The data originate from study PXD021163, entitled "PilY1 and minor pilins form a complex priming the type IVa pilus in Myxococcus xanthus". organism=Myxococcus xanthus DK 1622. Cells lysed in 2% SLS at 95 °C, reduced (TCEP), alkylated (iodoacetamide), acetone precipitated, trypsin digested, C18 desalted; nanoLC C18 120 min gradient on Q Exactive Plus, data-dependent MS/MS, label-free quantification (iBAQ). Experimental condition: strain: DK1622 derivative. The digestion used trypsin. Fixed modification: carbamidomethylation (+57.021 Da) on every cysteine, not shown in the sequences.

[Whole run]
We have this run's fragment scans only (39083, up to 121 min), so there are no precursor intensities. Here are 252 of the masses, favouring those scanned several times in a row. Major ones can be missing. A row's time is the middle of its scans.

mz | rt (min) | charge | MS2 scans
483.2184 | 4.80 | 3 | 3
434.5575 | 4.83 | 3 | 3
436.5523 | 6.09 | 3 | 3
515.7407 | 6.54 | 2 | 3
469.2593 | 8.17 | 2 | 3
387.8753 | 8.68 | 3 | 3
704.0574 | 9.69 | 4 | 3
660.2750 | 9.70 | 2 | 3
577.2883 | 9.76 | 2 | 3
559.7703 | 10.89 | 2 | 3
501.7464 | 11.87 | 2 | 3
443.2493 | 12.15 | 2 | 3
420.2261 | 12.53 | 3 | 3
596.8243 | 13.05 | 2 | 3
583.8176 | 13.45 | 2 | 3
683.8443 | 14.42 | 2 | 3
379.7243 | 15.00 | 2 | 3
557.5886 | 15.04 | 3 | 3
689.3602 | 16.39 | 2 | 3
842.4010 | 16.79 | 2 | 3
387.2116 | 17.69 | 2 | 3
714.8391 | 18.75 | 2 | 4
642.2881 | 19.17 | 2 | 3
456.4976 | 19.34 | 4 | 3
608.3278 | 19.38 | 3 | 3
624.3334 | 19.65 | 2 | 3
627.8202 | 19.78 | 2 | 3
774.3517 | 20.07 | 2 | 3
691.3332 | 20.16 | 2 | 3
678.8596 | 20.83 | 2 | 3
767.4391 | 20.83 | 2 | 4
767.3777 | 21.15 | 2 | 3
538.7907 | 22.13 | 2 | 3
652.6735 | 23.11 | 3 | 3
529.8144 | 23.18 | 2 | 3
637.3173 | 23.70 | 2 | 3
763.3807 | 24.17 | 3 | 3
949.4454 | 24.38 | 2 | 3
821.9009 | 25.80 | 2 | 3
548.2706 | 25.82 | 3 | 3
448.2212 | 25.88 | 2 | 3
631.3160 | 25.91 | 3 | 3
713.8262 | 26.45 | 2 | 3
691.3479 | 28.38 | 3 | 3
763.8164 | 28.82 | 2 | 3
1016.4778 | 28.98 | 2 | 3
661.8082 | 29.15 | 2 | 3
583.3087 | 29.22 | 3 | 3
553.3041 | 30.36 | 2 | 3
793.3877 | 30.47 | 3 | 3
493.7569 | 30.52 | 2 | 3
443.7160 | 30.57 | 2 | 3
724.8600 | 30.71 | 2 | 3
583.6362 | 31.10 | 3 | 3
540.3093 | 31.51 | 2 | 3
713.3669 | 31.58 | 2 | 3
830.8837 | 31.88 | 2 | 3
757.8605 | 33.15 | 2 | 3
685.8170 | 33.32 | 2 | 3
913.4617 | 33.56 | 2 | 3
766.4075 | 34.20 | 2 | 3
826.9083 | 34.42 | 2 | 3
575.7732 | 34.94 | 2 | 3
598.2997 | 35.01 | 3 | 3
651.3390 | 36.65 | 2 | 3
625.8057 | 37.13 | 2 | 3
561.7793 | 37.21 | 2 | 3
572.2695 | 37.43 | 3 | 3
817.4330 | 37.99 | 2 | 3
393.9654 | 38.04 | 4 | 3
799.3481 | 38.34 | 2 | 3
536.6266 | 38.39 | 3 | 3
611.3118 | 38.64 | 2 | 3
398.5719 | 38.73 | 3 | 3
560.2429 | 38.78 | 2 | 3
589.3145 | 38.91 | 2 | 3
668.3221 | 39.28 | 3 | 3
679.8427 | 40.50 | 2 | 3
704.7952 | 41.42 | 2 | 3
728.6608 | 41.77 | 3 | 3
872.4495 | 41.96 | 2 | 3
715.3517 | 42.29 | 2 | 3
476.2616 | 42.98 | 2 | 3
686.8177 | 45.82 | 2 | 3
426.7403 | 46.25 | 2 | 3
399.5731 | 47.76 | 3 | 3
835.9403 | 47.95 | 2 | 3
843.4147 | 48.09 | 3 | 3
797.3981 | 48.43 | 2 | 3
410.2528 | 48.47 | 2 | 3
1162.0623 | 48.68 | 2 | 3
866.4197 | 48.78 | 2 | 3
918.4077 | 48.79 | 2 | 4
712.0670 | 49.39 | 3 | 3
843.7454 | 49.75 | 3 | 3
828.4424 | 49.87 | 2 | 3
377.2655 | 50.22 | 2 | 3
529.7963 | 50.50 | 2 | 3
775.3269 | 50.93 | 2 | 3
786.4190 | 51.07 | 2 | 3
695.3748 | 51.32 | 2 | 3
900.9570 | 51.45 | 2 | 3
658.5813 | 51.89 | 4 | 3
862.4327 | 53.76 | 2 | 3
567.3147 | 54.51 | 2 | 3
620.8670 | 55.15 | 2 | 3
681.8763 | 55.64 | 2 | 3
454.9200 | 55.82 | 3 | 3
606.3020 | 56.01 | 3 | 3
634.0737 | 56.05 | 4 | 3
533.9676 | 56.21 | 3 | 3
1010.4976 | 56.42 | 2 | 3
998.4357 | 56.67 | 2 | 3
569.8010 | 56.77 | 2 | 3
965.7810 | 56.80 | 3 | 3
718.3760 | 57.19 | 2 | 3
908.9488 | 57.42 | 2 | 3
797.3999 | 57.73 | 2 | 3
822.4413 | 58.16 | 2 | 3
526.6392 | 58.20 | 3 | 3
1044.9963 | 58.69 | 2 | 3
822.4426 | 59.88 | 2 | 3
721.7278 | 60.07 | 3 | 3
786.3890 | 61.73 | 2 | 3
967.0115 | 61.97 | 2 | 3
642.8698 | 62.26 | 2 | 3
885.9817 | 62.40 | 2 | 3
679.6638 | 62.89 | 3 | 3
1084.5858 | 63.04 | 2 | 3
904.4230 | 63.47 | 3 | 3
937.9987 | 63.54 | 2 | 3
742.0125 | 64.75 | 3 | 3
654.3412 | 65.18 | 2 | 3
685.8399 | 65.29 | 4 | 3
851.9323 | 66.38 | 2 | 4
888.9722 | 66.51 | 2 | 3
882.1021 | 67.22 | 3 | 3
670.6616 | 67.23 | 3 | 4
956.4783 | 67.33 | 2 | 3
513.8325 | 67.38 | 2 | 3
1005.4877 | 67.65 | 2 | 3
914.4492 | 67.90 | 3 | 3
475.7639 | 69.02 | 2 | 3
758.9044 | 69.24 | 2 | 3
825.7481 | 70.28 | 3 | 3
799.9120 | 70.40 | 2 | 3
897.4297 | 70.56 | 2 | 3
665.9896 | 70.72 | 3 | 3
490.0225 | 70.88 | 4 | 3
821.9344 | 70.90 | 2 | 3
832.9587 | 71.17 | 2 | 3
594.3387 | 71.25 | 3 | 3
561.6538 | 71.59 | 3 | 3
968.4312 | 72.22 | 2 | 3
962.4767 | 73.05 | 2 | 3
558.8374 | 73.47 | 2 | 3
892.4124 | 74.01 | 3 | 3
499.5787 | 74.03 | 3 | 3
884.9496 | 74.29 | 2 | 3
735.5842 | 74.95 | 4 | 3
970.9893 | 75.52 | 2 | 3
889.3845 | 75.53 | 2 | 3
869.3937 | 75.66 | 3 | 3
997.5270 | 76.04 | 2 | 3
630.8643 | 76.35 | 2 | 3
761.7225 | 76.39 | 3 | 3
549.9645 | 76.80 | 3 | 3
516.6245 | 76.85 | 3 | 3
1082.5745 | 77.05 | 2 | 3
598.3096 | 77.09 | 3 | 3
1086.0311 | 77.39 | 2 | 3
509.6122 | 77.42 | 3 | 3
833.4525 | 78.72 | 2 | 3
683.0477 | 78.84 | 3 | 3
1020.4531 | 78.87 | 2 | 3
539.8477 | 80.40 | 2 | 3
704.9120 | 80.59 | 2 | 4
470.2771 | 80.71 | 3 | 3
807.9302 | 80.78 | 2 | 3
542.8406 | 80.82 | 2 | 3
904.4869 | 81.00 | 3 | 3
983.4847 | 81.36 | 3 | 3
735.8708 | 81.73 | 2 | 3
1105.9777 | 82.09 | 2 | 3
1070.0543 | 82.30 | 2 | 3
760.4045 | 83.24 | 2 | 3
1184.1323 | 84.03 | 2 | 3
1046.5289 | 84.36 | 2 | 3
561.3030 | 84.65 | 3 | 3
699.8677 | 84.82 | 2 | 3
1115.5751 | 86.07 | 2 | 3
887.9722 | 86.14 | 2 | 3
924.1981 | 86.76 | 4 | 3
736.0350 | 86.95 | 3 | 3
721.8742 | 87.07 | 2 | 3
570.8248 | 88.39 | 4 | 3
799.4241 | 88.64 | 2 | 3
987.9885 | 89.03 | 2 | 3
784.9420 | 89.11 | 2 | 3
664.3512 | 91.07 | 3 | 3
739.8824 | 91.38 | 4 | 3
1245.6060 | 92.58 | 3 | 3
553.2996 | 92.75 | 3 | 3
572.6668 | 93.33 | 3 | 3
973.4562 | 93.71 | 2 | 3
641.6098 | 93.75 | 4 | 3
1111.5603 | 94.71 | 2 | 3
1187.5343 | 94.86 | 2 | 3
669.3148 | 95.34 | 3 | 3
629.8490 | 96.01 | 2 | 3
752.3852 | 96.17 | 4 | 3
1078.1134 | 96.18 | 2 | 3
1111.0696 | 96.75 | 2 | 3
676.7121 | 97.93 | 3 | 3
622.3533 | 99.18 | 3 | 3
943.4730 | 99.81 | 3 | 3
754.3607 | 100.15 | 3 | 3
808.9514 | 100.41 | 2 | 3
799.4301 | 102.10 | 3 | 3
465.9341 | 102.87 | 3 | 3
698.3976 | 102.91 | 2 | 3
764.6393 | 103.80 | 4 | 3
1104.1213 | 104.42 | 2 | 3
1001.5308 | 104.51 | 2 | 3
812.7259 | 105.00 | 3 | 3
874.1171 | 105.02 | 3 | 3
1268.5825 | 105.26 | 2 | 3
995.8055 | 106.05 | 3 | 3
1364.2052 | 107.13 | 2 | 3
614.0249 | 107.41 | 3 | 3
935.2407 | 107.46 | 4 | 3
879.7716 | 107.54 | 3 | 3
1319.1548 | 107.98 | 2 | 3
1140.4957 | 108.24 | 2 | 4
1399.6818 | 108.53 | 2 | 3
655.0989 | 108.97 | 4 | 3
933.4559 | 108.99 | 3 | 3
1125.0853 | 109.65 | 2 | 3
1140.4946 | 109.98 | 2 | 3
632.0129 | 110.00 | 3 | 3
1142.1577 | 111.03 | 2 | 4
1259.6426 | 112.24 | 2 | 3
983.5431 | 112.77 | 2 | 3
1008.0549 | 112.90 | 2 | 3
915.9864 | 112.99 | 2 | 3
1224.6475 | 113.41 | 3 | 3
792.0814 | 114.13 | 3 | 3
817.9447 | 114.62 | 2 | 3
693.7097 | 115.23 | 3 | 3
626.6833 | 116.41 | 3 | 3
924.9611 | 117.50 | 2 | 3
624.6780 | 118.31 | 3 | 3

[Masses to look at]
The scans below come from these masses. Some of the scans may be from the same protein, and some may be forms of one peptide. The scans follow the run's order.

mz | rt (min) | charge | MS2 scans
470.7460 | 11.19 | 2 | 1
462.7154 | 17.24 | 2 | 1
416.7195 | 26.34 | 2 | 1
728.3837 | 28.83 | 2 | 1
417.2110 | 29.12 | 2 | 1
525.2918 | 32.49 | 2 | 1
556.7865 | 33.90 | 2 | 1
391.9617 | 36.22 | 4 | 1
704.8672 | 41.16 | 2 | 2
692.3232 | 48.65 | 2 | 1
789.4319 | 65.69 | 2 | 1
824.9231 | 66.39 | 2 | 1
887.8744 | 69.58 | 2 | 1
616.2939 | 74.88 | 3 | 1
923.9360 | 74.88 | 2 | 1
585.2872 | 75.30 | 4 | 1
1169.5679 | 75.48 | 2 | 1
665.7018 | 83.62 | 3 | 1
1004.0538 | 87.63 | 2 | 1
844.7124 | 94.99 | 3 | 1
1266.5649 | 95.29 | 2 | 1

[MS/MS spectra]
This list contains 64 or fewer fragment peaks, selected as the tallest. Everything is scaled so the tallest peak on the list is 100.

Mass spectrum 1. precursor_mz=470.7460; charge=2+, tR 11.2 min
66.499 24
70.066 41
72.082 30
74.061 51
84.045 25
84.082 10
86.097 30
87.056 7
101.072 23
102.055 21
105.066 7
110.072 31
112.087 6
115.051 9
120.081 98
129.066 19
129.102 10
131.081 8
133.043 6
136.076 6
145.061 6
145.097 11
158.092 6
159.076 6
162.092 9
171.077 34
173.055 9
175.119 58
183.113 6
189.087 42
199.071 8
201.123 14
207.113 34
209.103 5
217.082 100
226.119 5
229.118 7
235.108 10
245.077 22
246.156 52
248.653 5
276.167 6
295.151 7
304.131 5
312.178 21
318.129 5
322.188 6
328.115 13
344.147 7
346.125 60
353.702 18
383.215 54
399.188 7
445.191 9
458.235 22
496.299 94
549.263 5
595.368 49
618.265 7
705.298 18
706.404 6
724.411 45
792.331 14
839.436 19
Ions assigned: 175.119: y1 +R, 312.178: y2 +H, 383.215: y3 +A, 496.299: y4 +L, 248.653: y4++, 595.368: y5 +V, 724.411: y6 +E, 839.436: y7 +D, 217.082: b2 +TD, 346.125: b3 +E, 445.191: b4 +V, 158.092: y1-NH3, 295.151: y2-NH3, 706.404: y6-H2O, 353.702: y6-H2O++, 199.071: b2-H2O, 328.115: b3-H2O, 74.061: a1, 189.087: a2, 318.129: a3, 201.123: EV-CO internal, 209.103: AH internal, 229.118: EV internal, 245.077: DE internal, 322.188: LAH internal, 344.147: DEV internal, 72.082: imm. V, 84.045: imm. E-H2O, 86.097: imm. L/I, 102.055: imm. E, 110.072: imm. H, 112.087: imm. R-NH3
Ranking: {"TDEVLAHR": "confident"}

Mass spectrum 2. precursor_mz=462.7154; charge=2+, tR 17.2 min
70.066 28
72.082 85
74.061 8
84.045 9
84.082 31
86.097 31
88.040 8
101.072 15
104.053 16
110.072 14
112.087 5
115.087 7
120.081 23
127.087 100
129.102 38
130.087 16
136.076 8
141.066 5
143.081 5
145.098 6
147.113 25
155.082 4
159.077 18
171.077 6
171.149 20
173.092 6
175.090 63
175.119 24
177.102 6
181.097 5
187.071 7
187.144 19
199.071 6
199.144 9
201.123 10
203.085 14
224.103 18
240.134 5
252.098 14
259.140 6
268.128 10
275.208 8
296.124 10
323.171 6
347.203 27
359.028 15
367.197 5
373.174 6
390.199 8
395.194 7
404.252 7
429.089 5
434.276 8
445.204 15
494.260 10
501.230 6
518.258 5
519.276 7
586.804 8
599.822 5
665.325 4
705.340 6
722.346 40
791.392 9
Ions assigned: 147.113: y1 +K, 390.199: y3 +NE, 518.258: y4 +Q, 665.325: y5 +F, 722.346: y6 +G, 203.085: b2 +AM, 129.102: y1-H2O, 130.087: y1-NH3, 373.174: y3-NH3, 501.230: y4-NH3, 175.090: a2, 84.045: imm. E-H2O, 84.082: imm. K-NH3, 101.072: imm. Q, 104.053: imm. M, 120.081: imm. F
Ranking: {"AMGFQNEK": "confident"}

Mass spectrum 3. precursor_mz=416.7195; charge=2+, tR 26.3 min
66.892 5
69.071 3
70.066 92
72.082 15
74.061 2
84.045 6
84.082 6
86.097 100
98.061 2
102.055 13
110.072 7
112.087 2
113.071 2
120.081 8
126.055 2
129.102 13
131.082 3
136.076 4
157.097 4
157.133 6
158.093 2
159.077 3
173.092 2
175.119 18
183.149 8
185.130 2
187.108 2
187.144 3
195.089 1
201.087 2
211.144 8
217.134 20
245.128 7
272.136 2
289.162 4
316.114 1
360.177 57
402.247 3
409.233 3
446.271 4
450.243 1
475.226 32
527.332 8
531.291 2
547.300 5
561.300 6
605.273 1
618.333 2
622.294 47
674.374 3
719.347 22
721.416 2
Ions assigned: 175.119: y1 +R, 475.226: y4 +GNE, 622.294: y5 +F, 719.347: y6 +P, 360.177: y6++, 211.144: b2 +IP, 158.093: y1-NH3, 605.273: y5-NH3, 183.149: a2, 217.134: PF-CO internal, 245.128: PF internal, 70.066: imm. P, 84.045: imm. E-H2O, 86.097: imm. L/I, 102.055: imm. E, 112.087: imm. R-NH3, 120.081: imm. F
Ranking: {"IPFGNER": "possible"}

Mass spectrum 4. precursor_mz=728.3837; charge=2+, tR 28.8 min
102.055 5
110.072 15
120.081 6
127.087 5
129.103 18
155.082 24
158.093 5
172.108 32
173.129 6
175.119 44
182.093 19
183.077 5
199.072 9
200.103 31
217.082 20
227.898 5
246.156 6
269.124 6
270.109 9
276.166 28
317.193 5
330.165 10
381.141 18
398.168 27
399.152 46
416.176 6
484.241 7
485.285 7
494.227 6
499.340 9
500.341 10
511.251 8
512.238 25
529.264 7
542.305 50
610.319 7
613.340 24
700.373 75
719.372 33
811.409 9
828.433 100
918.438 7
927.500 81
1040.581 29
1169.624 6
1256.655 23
Ions assigned: 175.119: y1 +R, 246.156: y2 +A, 317.193: y3 +A, 485.285: y5 +PA, 542.305: y6 +G, 613.340: y7 +A, 700.373: y8 +S, 828.433: y9 +Q, 927.500: y10 +V, 1040.581: y11 +L, 1169.624: y12 +E, 1256.655: y13 +S, 200.103: b2 +QA, 416.176: b4 +SE, 529.264: b5 +L, 158.093: y1-NH3, 811.409: y9-NH3, 182.093: b2-H2O, 183.077: b2-NH3, 269.124: b3-H2O, 270.109: b3-NH3, 398.168: b4-H2O, 399.152: b4-NH3, 511.251: b5-H2O, 512.238: b5-NH3, 610.319: b6-H2O, 172.108: a2, 719.372: p-H2O++, 127.087: GP-CO internal, 155.082: GP internal, 199.072: SE-H2O internal, 217.082: SE internal, 330.165: SEL internal, 102.055: imm. E
Ranking: {"QASELVQSAGPAAAR": "confident"}

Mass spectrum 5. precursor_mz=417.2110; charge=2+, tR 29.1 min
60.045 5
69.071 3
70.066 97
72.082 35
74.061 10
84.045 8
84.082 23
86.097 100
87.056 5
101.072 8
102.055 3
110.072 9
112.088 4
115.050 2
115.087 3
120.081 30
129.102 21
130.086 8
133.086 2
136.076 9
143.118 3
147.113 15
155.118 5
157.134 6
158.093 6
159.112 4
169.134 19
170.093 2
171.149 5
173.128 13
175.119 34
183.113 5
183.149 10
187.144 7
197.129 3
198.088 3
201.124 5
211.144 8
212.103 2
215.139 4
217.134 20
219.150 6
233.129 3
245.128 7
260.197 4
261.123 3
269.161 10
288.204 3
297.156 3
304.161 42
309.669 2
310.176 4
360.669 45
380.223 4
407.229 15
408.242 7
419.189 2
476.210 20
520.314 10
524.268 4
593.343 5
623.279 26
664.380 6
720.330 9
Ions assigned: 175.119: y1 +R, 304.161: y2 +E, 419.189: y3 +N(+0.98), 476.210: y4 +G, 623.279: y5 +F, 720.330: y6 +P, 360.669: y6++, 211.144: b2 +IP, 158.093: y1-NH3, 183.149: a2, 217.134: PF-CO internal, 245.128: PF internal, 70.066: imm. P, 84.045: imm. E-H2O, 86.097: imm. L/I, 102.055: imm. E, 112.088: imm. R-NH3, 120.081: imm. F
Ranking: {"IPFGN(+0.98)ER": "confident"}

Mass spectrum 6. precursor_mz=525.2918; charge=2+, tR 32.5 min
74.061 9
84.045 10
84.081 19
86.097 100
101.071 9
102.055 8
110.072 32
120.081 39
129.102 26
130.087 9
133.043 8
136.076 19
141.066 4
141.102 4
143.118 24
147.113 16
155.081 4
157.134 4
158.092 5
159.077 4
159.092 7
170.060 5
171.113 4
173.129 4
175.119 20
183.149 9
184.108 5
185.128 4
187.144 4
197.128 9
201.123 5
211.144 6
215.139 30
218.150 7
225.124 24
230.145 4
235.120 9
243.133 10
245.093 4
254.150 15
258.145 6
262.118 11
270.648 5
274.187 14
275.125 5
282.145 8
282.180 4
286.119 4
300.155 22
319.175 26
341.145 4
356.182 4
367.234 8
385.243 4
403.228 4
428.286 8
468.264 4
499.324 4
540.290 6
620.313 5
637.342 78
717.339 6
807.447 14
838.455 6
Ions assigned: 175.119: y1 +R, 274.187: y2 +V, 403.228: y3 +E, 540.290: y4 +H, 270.648: y4++, 637.342: y5 +P, 319.175: y5++, 807.447: y7 +GI, 243.133: b2 +EL, 300.155: b3 +G, 158.092: y1-NH3, 620.313: y5-NH3, 225.124: b2-H2O, 282.145: b3-H2O, 102.055: a1, 215.139: a2, 143.118: LG-CO internal, 171.113: LG internal, 183.149: IP-CO internal, 211.144: IP internal, 235.120: PH internal, 84.045: imm. E-H2O, 86.097: imm. L/I, 110.072: imm. H
Ranking: {"ELGIPHEVR": "confident"}

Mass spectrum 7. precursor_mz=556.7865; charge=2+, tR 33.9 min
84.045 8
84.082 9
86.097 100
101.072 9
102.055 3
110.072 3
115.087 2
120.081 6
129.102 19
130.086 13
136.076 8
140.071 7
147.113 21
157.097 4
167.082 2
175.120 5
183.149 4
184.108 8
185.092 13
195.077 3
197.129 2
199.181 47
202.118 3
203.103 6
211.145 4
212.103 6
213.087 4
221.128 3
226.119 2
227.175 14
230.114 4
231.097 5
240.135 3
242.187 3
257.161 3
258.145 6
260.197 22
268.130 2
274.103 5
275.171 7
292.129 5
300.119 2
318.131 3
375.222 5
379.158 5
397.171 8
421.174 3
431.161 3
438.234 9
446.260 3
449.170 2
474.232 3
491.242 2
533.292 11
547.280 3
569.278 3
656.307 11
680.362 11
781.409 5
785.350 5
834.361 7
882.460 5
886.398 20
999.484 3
Ions assigned: 147.113: y1 +K, 275.171: y2 +Q, 438.234: y3 +Y, 569.278: y4 +M, 656.307: y5 +S, 785.350: y6 +E, 886.398: y7 +T, 999.484: y8 +L, 227.175: b2 +LL, 129.102: y1-H2O, 130.086: y1-NH3, 257.161: y2-H2O, 258.145: y2-NH3, 491.242: y8-H2O++, 199.181: a2, 203.103: TE-CO internal, 213.087: TE-H2O internal, 231.097: TE internal, 292.129: YQ internal, 300.119: TES-H2O internal, 318.131: TES internal, 449.170: TESM internal, 84.045: imm. E-H2O, 84.082: imm. K-NH3, 86.097: imm. L/I, 101.072: imm. Q, 102.055: imm. E, 136.076: imm. Y
Ranking: {"LLTESMYQK": "confident"}

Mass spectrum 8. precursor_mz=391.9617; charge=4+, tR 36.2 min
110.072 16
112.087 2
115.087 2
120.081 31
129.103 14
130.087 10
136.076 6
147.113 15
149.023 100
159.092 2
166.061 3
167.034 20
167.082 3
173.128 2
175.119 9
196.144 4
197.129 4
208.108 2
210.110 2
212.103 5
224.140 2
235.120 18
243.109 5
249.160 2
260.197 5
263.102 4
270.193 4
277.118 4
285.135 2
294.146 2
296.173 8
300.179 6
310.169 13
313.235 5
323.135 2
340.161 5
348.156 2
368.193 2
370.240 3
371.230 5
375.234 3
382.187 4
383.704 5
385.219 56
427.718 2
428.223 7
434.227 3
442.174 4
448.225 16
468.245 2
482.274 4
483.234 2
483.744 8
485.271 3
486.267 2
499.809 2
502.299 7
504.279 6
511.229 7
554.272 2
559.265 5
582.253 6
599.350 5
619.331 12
Ions assigned: 147.113: y1 +K, 260.197: y2 +I, 502.299: y4 +NQ, 599.350: y5 +P, 300.179: y5++, 270.193: b2 +RL, 385.219: b3 +D, 482.274: b4 +P, 619.331: b5 +H, 310.169: b5++, 383.704: b6++ +F, 448.225: b7++ +E, 483.744: b8++ +A, 129.103: y1-H2O, 130.087: y1-NH3, 371.230: y3-NH3, 485.271: y4-NH3, 368.193: b3-NH3, 212.103: PN internal, 235.120: PH internal, 243.109: NQ internal, 277.118: FE internal, 285.135: HF internal, 340.161: PNQ internal, 348.156: FEA internal, 382.187: PHF internal, 511.229: PHFE internal, 110.072: imm. H, 112.087: imm. R-NH3, 120.081: imm. F
Ranking: {"RLDPHFEAPNQIK": "confident"}

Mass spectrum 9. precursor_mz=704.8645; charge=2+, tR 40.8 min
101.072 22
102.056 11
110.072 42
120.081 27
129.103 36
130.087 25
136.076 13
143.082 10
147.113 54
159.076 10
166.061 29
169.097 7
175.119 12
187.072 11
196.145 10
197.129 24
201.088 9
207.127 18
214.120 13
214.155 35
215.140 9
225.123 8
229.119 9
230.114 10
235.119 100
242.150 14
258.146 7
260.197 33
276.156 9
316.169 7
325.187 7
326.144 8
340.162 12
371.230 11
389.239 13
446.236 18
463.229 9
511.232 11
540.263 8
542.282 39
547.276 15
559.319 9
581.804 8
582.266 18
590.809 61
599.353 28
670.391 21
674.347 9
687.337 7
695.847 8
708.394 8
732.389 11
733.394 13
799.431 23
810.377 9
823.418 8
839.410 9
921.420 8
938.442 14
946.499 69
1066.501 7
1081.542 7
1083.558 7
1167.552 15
Compared with scan 8, the neutral mass is about 156.10 Da lighter. The peaks in common include scan 8's y1, y2 and y5. Moved by the same mass: that scan's b3 to 229.119 (b2 here), b5 to 463.229 (b4 here).
Ions assigned: 147.113: y1 +K, 260.197: y2 +I, 599.353: y5 +PNQ, 670.391: y6 +A, 799.431: y7 +E, 946.499: y8 +F, 1083.558: y9 +H, 542.282: y9++, 590.809: y10++ +P, 229.119: b2 +LD, 463.229: b4 +PH, 810.377: b7 +FEA, 129.103: y1-H2O, 130.087: y1-NH3, 371.230: y3-NH3, 581.804: y10-H2O++, 169.097: AP internal, 201.088: EA internal, 214.155: QI-CO internal, 235.119: PH internal, 242.150: QI internal, 340.162: PNQ internal, 511.232: PHFE internal, 582.266: PHFEA internal, 101.072: imm. Q, 102.056: imm. E, 110.072: imm. H, 120.081: imm. F
Ranking: {"LDPHFEAPNQIK": "confident"}

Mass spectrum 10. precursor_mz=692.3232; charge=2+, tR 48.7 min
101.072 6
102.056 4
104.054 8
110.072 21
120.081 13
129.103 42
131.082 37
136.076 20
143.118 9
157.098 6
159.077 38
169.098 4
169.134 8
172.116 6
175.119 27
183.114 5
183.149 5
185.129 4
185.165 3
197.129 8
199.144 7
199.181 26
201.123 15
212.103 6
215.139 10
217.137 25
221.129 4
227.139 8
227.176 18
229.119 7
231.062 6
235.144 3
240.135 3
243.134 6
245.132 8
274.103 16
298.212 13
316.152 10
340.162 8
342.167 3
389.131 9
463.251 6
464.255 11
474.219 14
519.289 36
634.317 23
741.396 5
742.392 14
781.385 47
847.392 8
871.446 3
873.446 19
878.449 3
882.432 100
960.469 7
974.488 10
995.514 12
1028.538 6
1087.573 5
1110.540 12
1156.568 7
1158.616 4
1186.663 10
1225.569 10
Ions assigned: 175.119: y1 +R, 519.289: y5, 634.317: y6 +D, 781.385: y7 +F, 882.432: y8 +T, 995.514: y9 +L, 1110.540: y10 +N(+0.98), 1225.569: y11 +D, 159.077: b2 +SA, 274.103: b3 +D, 389.131: b4 +N(+0.98), 131.082: a2, 183.114: SI-H2O internal, 197.129: LT-H2O internal, 201.123: SI internal, 215.139: LT internal, 229.119: N(+0.98)L internal, 231.062: DN(+0.98) internal, 120.081: imm. F
Ranking: {"SADN(+0.98)LTFDGSSIR": "confident"}

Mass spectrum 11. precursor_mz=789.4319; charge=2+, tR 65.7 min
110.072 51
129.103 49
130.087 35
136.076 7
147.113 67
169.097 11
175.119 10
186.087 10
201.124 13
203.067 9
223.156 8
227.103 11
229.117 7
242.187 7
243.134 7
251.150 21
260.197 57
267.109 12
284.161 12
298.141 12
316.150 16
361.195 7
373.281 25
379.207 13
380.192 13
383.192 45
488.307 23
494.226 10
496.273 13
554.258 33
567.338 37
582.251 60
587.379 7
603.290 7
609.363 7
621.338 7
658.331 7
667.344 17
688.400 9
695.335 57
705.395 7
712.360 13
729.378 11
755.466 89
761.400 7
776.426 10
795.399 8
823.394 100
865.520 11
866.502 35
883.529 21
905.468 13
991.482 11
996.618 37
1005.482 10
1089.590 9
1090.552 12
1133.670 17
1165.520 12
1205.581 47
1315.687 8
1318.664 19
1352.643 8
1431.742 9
Ions assigned: 147.113: y1 +K, 260.197: y2 +L, 373.281: y3 +I, 488.307: y4 +D, 587.379: y5 +V, 755.466: y7 +PA, 883.529: y8 +Q, 1133.670: y10 +HL, 567.338: y10++, 688.400: y12++ +LE, 203.067: b2 +SD, 316.150: b3 +L, 582.251: b5 +EH, 695.335: b6 +L, 823.394: b7 +Q, 991.482: b9 +PA, 1090.552: b10 +V, 1205.581: b11 +D, 603.290: b11++, 1318.664: b12 +I, 1431.742: b13 +L, 129.103: y1-H2O, 130.087: y1-NH3, 242.187: y2-H2O, 865.520: y8-H2O, 866.502: y8-NH3, 298.141: b3-H2O, 554.258: a5, 667.344: a6, 795.399: a7, 169.097: PA internal, 201.124: DL-CO internal, 223.156: HL-CO internal, 229.117: DL internal, 243.134: LE internal, 251.150: HL internal, 267.109: EH internal, 379.207: HLQ internal, 380.192: LEH internal, 383.192: PAVD internal, 496.273: PAVDI internal, 609.363: PAVDIL internal, 110.072: imm. H
Ranking: {"SDLEHLQPAVDILK": "confident"}

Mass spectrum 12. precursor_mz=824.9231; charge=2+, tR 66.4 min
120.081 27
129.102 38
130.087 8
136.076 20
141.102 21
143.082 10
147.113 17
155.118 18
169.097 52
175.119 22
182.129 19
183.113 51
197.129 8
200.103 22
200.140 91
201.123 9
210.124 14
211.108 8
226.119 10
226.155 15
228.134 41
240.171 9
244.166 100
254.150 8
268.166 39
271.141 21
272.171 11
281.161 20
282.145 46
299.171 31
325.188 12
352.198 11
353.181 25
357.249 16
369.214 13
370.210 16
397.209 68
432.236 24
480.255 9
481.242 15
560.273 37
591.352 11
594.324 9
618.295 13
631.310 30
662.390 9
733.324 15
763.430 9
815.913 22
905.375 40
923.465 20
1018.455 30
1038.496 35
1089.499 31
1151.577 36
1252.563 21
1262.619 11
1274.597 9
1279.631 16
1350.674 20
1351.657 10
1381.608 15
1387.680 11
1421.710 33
Ions assigned: 147.113: y1 +K, 244.166: y2 +P, 357.249: y3 +L, 591.352: y5 +SF, 662.390: y6 +A, 763.430: y7 +T, 923.465: y8 +C, 1038.496: y9 +D, 1151.577: y10 +L, 1279.631: y11 +Q, 1350.674: y12 +A, 1421.710: y13 +A, 228.134: b2 +QV, 299.171: b3 +A, 370.210: b4 +A, 129.102: y1-H2O, 130.087: y1-NH3, 226.155: y2-H2O, 1262.619: y11-NH3, 631.310: y11-H2O++, 210.124: b2-H2O, 211.108: b2-NH3, 281.161: b3-H2O, 282.145: b3-NH3, 352.198: b4-H2O, 353.181: b4-NH3, 480.255: b5-H2O, 481.242: b5-NH3, 594.324: b6-NH3, 1387.680: b13-H2O, 200.140: a2, 815.913: p-H2O++, 143.082: AA internal, 200.103: AQ internal, 271.141: AAQ internal, 120.081: imm. F
Ranking: {"QVAAQLDCTASFLPK": "confident"}

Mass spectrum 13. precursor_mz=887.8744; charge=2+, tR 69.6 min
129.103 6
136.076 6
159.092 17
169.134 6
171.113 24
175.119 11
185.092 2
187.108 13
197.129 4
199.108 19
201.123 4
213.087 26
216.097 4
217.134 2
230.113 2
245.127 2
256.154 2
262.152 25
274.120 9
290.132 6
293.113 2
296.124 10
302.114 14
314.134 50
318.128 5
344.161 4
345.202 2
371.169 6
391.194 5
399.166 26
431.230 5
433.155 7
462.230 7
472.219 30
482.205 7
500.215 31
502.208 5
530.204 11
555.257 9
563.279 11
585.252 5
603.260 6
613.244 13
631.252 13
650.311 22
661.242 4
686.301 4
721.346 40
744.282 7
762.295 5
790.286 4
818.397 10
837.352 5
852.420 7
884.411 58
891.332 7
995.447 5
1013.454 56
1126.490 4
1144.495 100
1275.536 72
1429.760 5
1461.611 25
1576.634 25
Ions assigned: 175.119: y1 +R, 262.152: y2 +S, 391.194: y3 +E, 462.230: y4 +A, 563.279: y5 +T, 650.311: y6 +S, 721.346: y7 +A, 884.411: y8 +Y, 1013.454: y9 +E, 1144.495: y10 +M, 1275.536: y11 +M, 1461.611: y12 +W, 1576.634: y13 +D, 837.352: y14++ +P, 199.108: b2 +TP, 314.134: b3 +D, 500.215: b4 +W, 631.252: b5 +M, 762.295: b6 +M, 891.332: b7 +E, 245.127: y2-NH3, 995.447: y9-H2O, 1126.490: y10-H2O, 296.124: b3-H2O, 482.205: b4-H2O, 613.244: b5-H2O, 744.282: b6-H2O, 171.113: a2, 472.219: a4, 603.260: a5, 185.092: PD-CO internal, 213.087: PD internal, 274.120: DW-CO internal, 290.132: WM-CO internal, 293.113: EY internal, 302.114: DW internal, 318.128: WM internal, 399.166: PDW internal, 433.155: DWM internal, 530.204: PDWM internal, 790.286: PDWMME internal, 136.076: imm. Y, 159.092: imm. W
Ranking: {"TPDWMMEYASTAESR": "confident"}

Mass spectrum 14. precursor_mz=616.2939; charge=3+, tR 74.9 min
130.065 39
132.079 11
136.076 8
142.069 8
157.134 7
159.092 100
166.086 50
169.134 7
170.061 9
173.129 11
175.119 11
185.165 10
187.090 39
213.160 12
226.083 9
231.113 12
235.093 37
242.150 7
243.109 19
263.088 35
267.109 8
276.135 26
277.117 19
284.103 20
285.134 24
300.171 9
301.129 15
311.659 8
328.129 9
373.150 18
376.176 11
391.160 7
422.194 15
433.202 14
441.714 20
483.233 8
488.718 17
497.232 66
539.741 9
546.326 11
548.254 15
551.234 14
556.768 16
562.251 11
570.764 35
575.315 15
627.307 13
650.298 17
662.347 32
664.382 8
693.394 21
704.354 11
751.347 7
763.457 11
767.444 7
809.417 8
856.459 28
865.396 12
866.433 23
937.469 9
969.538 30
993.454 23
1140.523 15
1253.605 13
Ions assigned: 166.086: y1 +F, 285.134: b2 +FH, 422.194: b3 +H, 551.234: b4 +E, 751.347: b6 +VT, 376.176: b6++, 865.396: b7 +N, 433.202: b7++, 993.454: b8 +Q, 497.232: b8++, 1140.523: b9 +F, 570.764: b9++, 1253.605: b10 +L, 627.307: b10++, 276.135: y2-H2O, 277.117: y2-NH3, 391.160: y3-NH3, 488.718: b8-NH3++, 562.251: b9-NH3++, 243.109: NQ internal, 267.109: HE internal, 300.171: LW internal, 301.129: WN internal, 159.092: imm. W
Ranking: {"FHHEVTNQFLWNQF": "confident"}
Another precursor seems to contribute: IGAVHSVVFAGFSSEALR (3+), giving 175.119: y1, 242.150: b3, 575.315: y5, 662.347: y6, 664.382: b7, 809.417: y7, 866.433: y8, 937.469: y9

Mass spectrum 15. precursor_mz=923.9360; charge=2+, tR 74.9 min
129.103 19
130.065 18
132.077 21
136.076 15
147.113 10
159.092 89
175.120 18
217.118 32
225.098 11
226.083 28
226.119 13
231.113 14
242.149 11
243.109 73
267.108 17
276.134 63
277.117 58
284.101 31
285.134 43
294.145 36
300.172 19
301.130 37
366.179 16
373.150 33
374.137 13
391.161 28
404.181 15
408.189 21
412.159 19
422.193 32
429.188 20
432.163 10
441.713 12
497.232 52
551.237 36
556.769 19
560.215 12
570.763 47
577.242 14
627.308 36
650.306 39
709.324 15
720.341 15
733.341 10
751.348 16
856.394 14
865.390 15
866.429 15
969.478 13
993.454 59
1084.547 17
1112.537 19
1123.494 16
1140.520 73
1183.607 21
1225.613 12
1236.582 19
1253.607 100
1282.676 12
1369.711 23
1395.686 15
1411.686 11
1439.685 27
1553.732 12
Same neutral mass as scan 14, in a different charge state and at about the same time. Recurring here: scan 14's b6, b7, b8, b8++, b9, b9++, b10 and b10++.
Ions assigned: 294.145: y2 +QF, 408.189: y3 +N, 285.134: b2 +FH, 422.193: b3 +H, 551.237: b4 +E, 650.306: b5 +V, 751.348: b6 +T, 865.390: b7 +N, 993.454: b8 +Q, 497.232: b8++, 1140.520: b9 +F, 570.763: b9++, 1253.607: b10 +L, 627.308: b10++, 1439.685: b11 +W, 720.341: b11++, 1553.732: b12 +N, 276.134: y2-H2O, 277.117: y2-NH3, 391.161: y3-NH3, 577.242: y4-NH3, 404.181: b3-H2O, 733.341: b6-H2O, 1123.494: b9-NH3, 1236.582: b10-NH3, 1225.613: a10, 1411.686: a11, 243.109: NQ internal, 267.108: HE internal, 300.172: LW internal, 301.130: WN internal, 366.179: HEV internal, 429.188: WNQ internal, 159.092: imm. W
Ranking: {"FHHEVTNQFLWNQF": "confident"}

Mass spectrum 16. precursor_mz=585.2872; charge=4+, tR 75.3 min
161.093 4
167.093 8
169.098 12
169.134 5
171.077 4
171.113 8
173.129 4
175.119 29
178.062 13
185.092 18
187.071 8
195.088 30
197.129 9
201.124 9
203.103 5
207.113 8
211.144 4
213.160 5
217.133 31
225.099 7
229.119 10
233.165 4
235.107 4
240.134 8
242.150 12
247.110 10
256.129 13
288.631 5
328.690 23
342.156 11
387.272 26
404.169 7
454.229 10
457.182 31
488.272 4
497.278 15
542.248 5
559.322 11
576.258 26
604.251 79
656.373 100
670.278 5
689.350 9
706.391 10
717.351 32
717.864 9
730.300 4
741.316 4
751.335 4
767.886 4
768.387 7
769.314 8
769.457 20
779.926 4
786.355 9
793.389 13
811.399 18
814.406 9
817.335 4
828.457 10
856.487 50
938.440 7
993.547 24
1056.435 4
Ions assigned: 175.119: y1 +R, 387.272: y3 +VL, 559.322: y5 +GD, 656.373: y6 +P, 328.690: y6++, 769.457: y7 +L, 856.487: y8 +S, 993.547: y9 +H, 497.278: y9++, 767.886: y14++, 811.399: y15++ +S, 195.088: b2 +GH, 342.156: b3 +F, 457.182: b4 +D, 604.251: b5 +F, 488.272: y9-H2O++, 786.355: b7-H2O, 167.093: a2, 576.258: a5, 173.129: IS-CO internal, 201.124: IS internal, 211.144: LP internal, 213.160: VL internal, 225.099: HS internal, 768.387: y14++ 13C
Ranking: {"GHFDFISTGGYYHSLPGDVLR": "confident"}

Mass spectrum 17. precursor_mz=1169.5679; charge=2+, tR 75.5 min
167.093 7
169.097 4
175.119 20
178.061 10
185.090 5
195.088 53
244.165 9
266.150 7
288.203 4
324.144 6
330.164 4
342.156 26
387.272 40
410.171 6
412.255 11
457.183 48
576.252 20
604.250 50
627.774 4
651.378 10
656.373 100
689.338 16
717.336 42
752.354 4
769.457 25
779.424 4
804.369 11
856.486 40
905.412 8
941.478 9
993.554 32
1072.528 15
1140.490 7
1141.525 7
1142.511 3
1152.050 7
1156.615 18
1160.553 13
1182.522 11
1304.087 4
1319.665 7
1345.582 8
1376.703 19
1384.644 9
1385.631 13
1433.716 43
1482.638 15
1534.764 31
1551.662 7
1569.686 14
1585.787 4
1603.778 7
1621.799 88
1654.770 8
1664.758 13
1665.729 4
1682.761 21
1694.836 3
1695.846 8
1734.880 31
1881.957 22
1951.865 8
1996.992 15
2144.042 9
The same neutral mass as scan 16, at another charge and at about the same time. Recurring here: that scan's b4, b5, y1, y3, y6, y7, y8 and y9.
Ions assigned: 175.119: y1 +R, 288.203: y2 +L, 387.272: y3 +V, 656.373: y6 +PGD, 769.457: y7 +L, 856.486: y8 +S, 993.554: y9 +H, 1156.615: y10 +Y, 1319.665: y11 +Y, 1376.703: y12 +G, 1433.716: y13 +G, 1534.764: y14 +T, 1621.799: y15 +S, 1734.880: y16 +I, 1881.957: y17 +F, 941.478: y17++, 1996.992: y18 +D, 2144.042: y19 +F, 1072.528: y19++, 195.088: b2 +GH, 342.156: b3 +F, 457.183: b4 +D, 604.250: b5 +F, 717.336: b6 +I, 804.369: b7 +S, 905.412: b8 +T, 1182.522: b11 +GGY, 1345.582: b12 +Y, 1482.638: b13 +H, 1569.686: b14 +S, 1682.761: b15 +L, 1951.865: b18 +PGD, 1603.778: y15-H2O, 324.144: b3-H2O, 1551.662: b14-H2O, 1664.758: b15-H2O, 167.093: a2, 689.338: a6, 1654.770: a15, 1160.553: p-H2O++, 410.171: FDF internal
Ranking: {"GHFDFISTGGYYHSLPGDVLR": "confident"}

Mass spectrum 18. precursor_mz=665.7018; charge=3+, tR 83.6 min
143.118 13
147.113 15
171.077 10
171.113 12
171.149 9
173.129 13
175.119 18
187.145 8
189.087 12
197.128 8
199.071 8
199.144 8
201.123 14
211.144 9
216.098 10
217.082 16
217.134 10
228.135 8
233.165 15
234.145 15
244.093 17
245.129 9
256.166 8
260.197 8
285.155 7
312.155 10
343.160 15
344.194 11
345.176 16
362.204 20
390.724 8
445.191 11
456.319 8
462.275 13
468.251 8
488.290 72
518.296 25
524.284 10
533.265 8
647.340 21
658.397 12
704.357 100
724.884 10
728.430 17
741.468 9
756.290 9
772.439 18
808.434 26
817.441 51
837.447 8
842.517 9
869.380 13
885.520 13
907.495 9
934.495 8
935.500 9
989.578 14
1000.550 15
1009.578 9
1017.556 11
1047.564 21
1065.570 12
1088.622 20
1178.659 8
Ions assigned: 147.113: y1 +K, 234.145: y2 +S, 362.204: y3 +Q, 518.296: y5 +GV, 647.340: y6 +E, 704.357: y7 +G, 817.441: y8 +L, 1017.556: y10 +SI, 808.434: b7, 907.495: b8 +V, 1065.570: b10 +AS, 1178.659: b11 +I, 344.194: y3-H2O, 345.176: y3-NH3, 1047.564: b10-H2O, 524.284: b10-H2O++, 233.165: a2, 143.118: VA-CO internal, 171.113: VA internal, 173.129: SI-CO internal, 201.123: SI internal, 216.098: SQ internal, 228.135: VQ internal, 244.093: GEG internal, 285.155: GVQ internal, 343.160: GEGV internal
Ranking: {"IFKGSQFVASILGEGVQSK": "confident"}

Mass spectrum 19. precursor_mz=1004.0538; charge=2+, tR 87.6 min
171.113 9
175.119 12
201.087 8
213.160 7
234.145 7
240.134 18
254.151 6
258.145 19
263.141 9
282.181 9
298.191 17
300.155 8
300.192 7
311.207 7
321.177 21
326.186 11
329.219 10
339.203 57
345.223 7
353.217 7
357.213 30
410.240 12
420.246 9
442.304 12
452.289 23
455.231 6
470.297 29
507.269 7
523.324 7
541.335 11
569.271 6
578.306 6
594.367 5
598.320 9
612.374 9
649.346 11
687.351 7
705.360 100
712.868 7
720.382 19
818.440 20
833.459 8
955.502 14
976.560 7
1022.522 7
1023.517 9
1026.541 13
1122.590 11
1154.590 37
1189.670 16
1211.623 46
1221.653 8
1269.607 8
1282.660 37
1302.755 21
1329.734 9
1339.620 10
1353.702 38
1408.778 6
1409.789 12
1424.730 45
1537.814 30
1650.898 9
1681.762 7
Ions assigned: 234.145: y2 +SK, 321.177: y3 +S, 420.246: y4 +V, 705.360: y7 +PGM, 818.440: y8 +L, 955.502: y9 +H, 1026.541: y10 +A, 1154.590: y12 +GA, 1211.623: y13 +G, 1282.660: y14 +A, 1353.702: y15 +A, 1424.730: y16 +A, 712.868: y16++, 1537.814: y17 +I, 1650.898: y18 +I, 171.113: b2 +GL, 258.145: b3 +S, 357.213: b4 +V, 470.297: b5 +I, 1189.670: b14, 1302.755: b15 +L, 687.351: y7-H2O, 240.134: b3-H2O, 339.203: b4-H2O, 452.289: b5-H2O, 329.219: a4, 442.304: a5, 213.160: VI internal, 282.181: LSV-H2O internal, 300.192: LSV internal
Ranking: {"GLSVIIAAAGGAAHLPGMVSSK": "confident"}

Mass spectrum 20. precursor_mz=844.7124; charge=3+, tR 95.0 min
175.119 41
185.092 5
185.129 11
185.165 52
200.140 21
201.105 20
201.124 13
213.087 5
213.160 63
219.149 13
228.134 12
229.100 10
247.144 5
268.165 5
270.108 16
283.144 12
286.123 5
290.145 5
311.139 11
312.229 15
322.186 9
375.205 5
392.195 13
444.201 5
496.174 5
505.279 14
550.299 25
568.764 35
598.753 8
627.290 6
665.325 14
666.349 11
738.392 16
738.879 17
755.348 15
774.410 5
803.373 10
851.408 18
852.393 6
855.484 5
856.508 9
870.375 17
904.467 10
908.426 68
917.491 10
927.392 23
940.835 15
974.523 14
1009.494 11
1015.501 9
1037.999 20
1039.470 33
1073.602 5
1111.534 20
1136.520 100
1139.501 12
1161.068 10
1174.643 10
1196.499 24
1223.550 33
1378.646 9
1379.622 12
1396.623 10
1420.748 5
Ions assigned: 175.119: y1 +R, 290.145: y2 +D, 550.299: y4 +FI, 665.325: y5 +D, 851.408: y6 +W, 908.426: y7 +G, 1039.470: y8 +M, 1136.520: y9 +P, 568.764: y9++, 1223.550: y10 +S, 803.373: y14++, 228.134: b2 +NL, 375.205: b3 +F, 627.290: b5 +HD, 755.348: b6 +Q, 870.375: b7 +N(+0.98), 927.392: b8 +G, 1196.499: b11 +PDG, 598.753: b11++, 1396.623: b13 +LS, 200.140: a2, 185.092: SP internal, 201.105: PM-CO internal, 201.124: LS internal, 213.087: PD internal, 229.100: PM internal, 270.108: N(+0.98)GP internal, 286.123: PMG internal
Ranking: {"NLFHDQN(+0.98)GPDGLSPMGWDFIDR": "confident"}

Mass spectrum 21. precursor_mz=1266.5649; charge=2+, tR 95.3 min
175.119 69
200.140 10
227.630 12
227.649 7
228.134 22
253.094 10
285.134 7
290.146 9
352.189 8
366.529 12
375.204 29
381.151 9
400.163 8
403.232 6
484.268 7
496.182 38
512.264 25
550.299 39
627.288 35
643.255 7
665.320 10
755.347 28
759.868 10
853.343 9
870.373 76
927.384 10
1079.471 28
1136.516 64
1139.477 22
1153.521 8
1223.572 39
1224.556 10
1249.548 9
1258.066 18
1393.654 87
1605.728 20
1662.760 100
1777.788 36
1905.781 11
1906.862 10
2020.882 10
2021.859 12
Same neutral mass as scan 20, at another charge and at about the same time. Shared peaks include that scan's b7, b8, y1, y2, y4, y5, y9 and y10.
Ions assigned: 175.119: y1 +R, 290.146: y2 +D, 403.232: y3 +I, 550.299: y4 +F, 665.320: y5 +D, 1136.516: y9, 1223.572: y10 +S, 1393.654: y12 +GL, 1605.728: y14 +PD, 1662.760: y15 +G, 1777.788: y16 +N(+0.98), 2020.882: y18 +DQ, 1079.471: y19++ +H, 228.134: b2 +NL, 375.204: b3 +F, 512.264: b4 +H, 627.288: b5 +D, 755.347: b6 +Q, 870.373: b7 +N(+0.98), 927.384: b8 +G, 1139.477: b10 +PD, 853.343: b7-NH3, 200.140: a2, 484.268: a4, 1258.066: p-NH3++, 253.094: HD internal, 285.134: FH internal, 381.151: HDQ internal, 400.163: FHD internal, 496.182: HDQN(+0.98) internal
Ranking: {"NLFHDQN(+0.98)GPDGLSPMGWDFIDR": "confident"}

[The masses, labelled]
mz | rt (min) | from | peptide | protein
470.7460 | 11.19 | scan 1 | TDEVLAHR | purE
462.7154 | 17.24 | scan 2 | AMGFQNEK | glnA
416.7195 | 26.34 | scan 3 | IPFGNER (uncertain) | glnA, if the peptide is right
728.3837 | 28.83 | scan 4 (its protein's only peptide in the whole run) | QASELVQSAGPAAAR | Membrane protein (Q1D6E5) (rests on one peptide)
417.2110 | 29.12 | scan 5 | IPFGN(+0.98)ER | glnA
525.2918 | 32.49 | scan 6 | ELGIPHEVR | purE
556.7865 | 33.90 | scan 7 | LLTESMYQK | glnA
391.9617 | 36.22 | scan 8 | RLDPHFEAPNQIK | glnA
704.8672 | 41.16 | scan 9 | LDPHFEAPNQIK | glnA
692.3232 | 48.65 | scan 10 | SADN(+0.98)LTFDGSSIR | glnA
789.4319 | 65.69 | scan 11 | SDLEHLQPAVDILK | purE
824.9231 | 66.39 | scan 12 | QVAAQLDCTASFLPK | glnA
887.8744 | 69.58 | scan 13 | TPDWMMEYASTAESR | purE
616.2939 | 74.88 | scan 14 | FHHEVTNQFLWNQF | glnA
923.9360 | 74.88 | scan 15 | FHHEVTNQFLWNQF | glnA
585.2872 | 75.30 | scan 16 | GHFDFISTGGYYHSLPGDVLR | glnA
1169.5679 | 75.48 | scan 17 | GHFDFISTGGYYHSLPGDVLR | glnA
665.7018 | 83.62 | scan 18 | IFKGSQFVASILGEGVQSK | glnA
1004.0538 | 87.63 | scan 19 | GLSVIIAAAGGAAHLPGMVSSK | purE
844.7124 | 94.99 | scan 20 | NLFHDQN(+0.98)GPDGLSPMGWDFIDR | glnA
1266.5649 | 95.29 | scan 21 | NLFHDQN(+0.98)GPDGLSPMGWDFIDR | glnA

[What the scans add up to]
- Scans 1, 6, 11, 13 and 19: 5 peptides of N5-carboxyaminoimidazole ribonucleotide mutase (purE, Q1D9B9). These scans cover residues 17-39, 46-82 and 155-162 of its 165 residues.
- Scans 2, 5, 7, 8, 9, 10, 12, 14, 15, 16, 17, 18, 20 and 21: 11 peptides of Glutamine synthetase (glnA, Q1DDV0). These scans cover residues 78-90, 146-154, 183-203, 215-222, 257-271, 293-314, 335-347, 359-365, 421-439 and 466-479 of its 479 residues. Scan 3 may belong here too.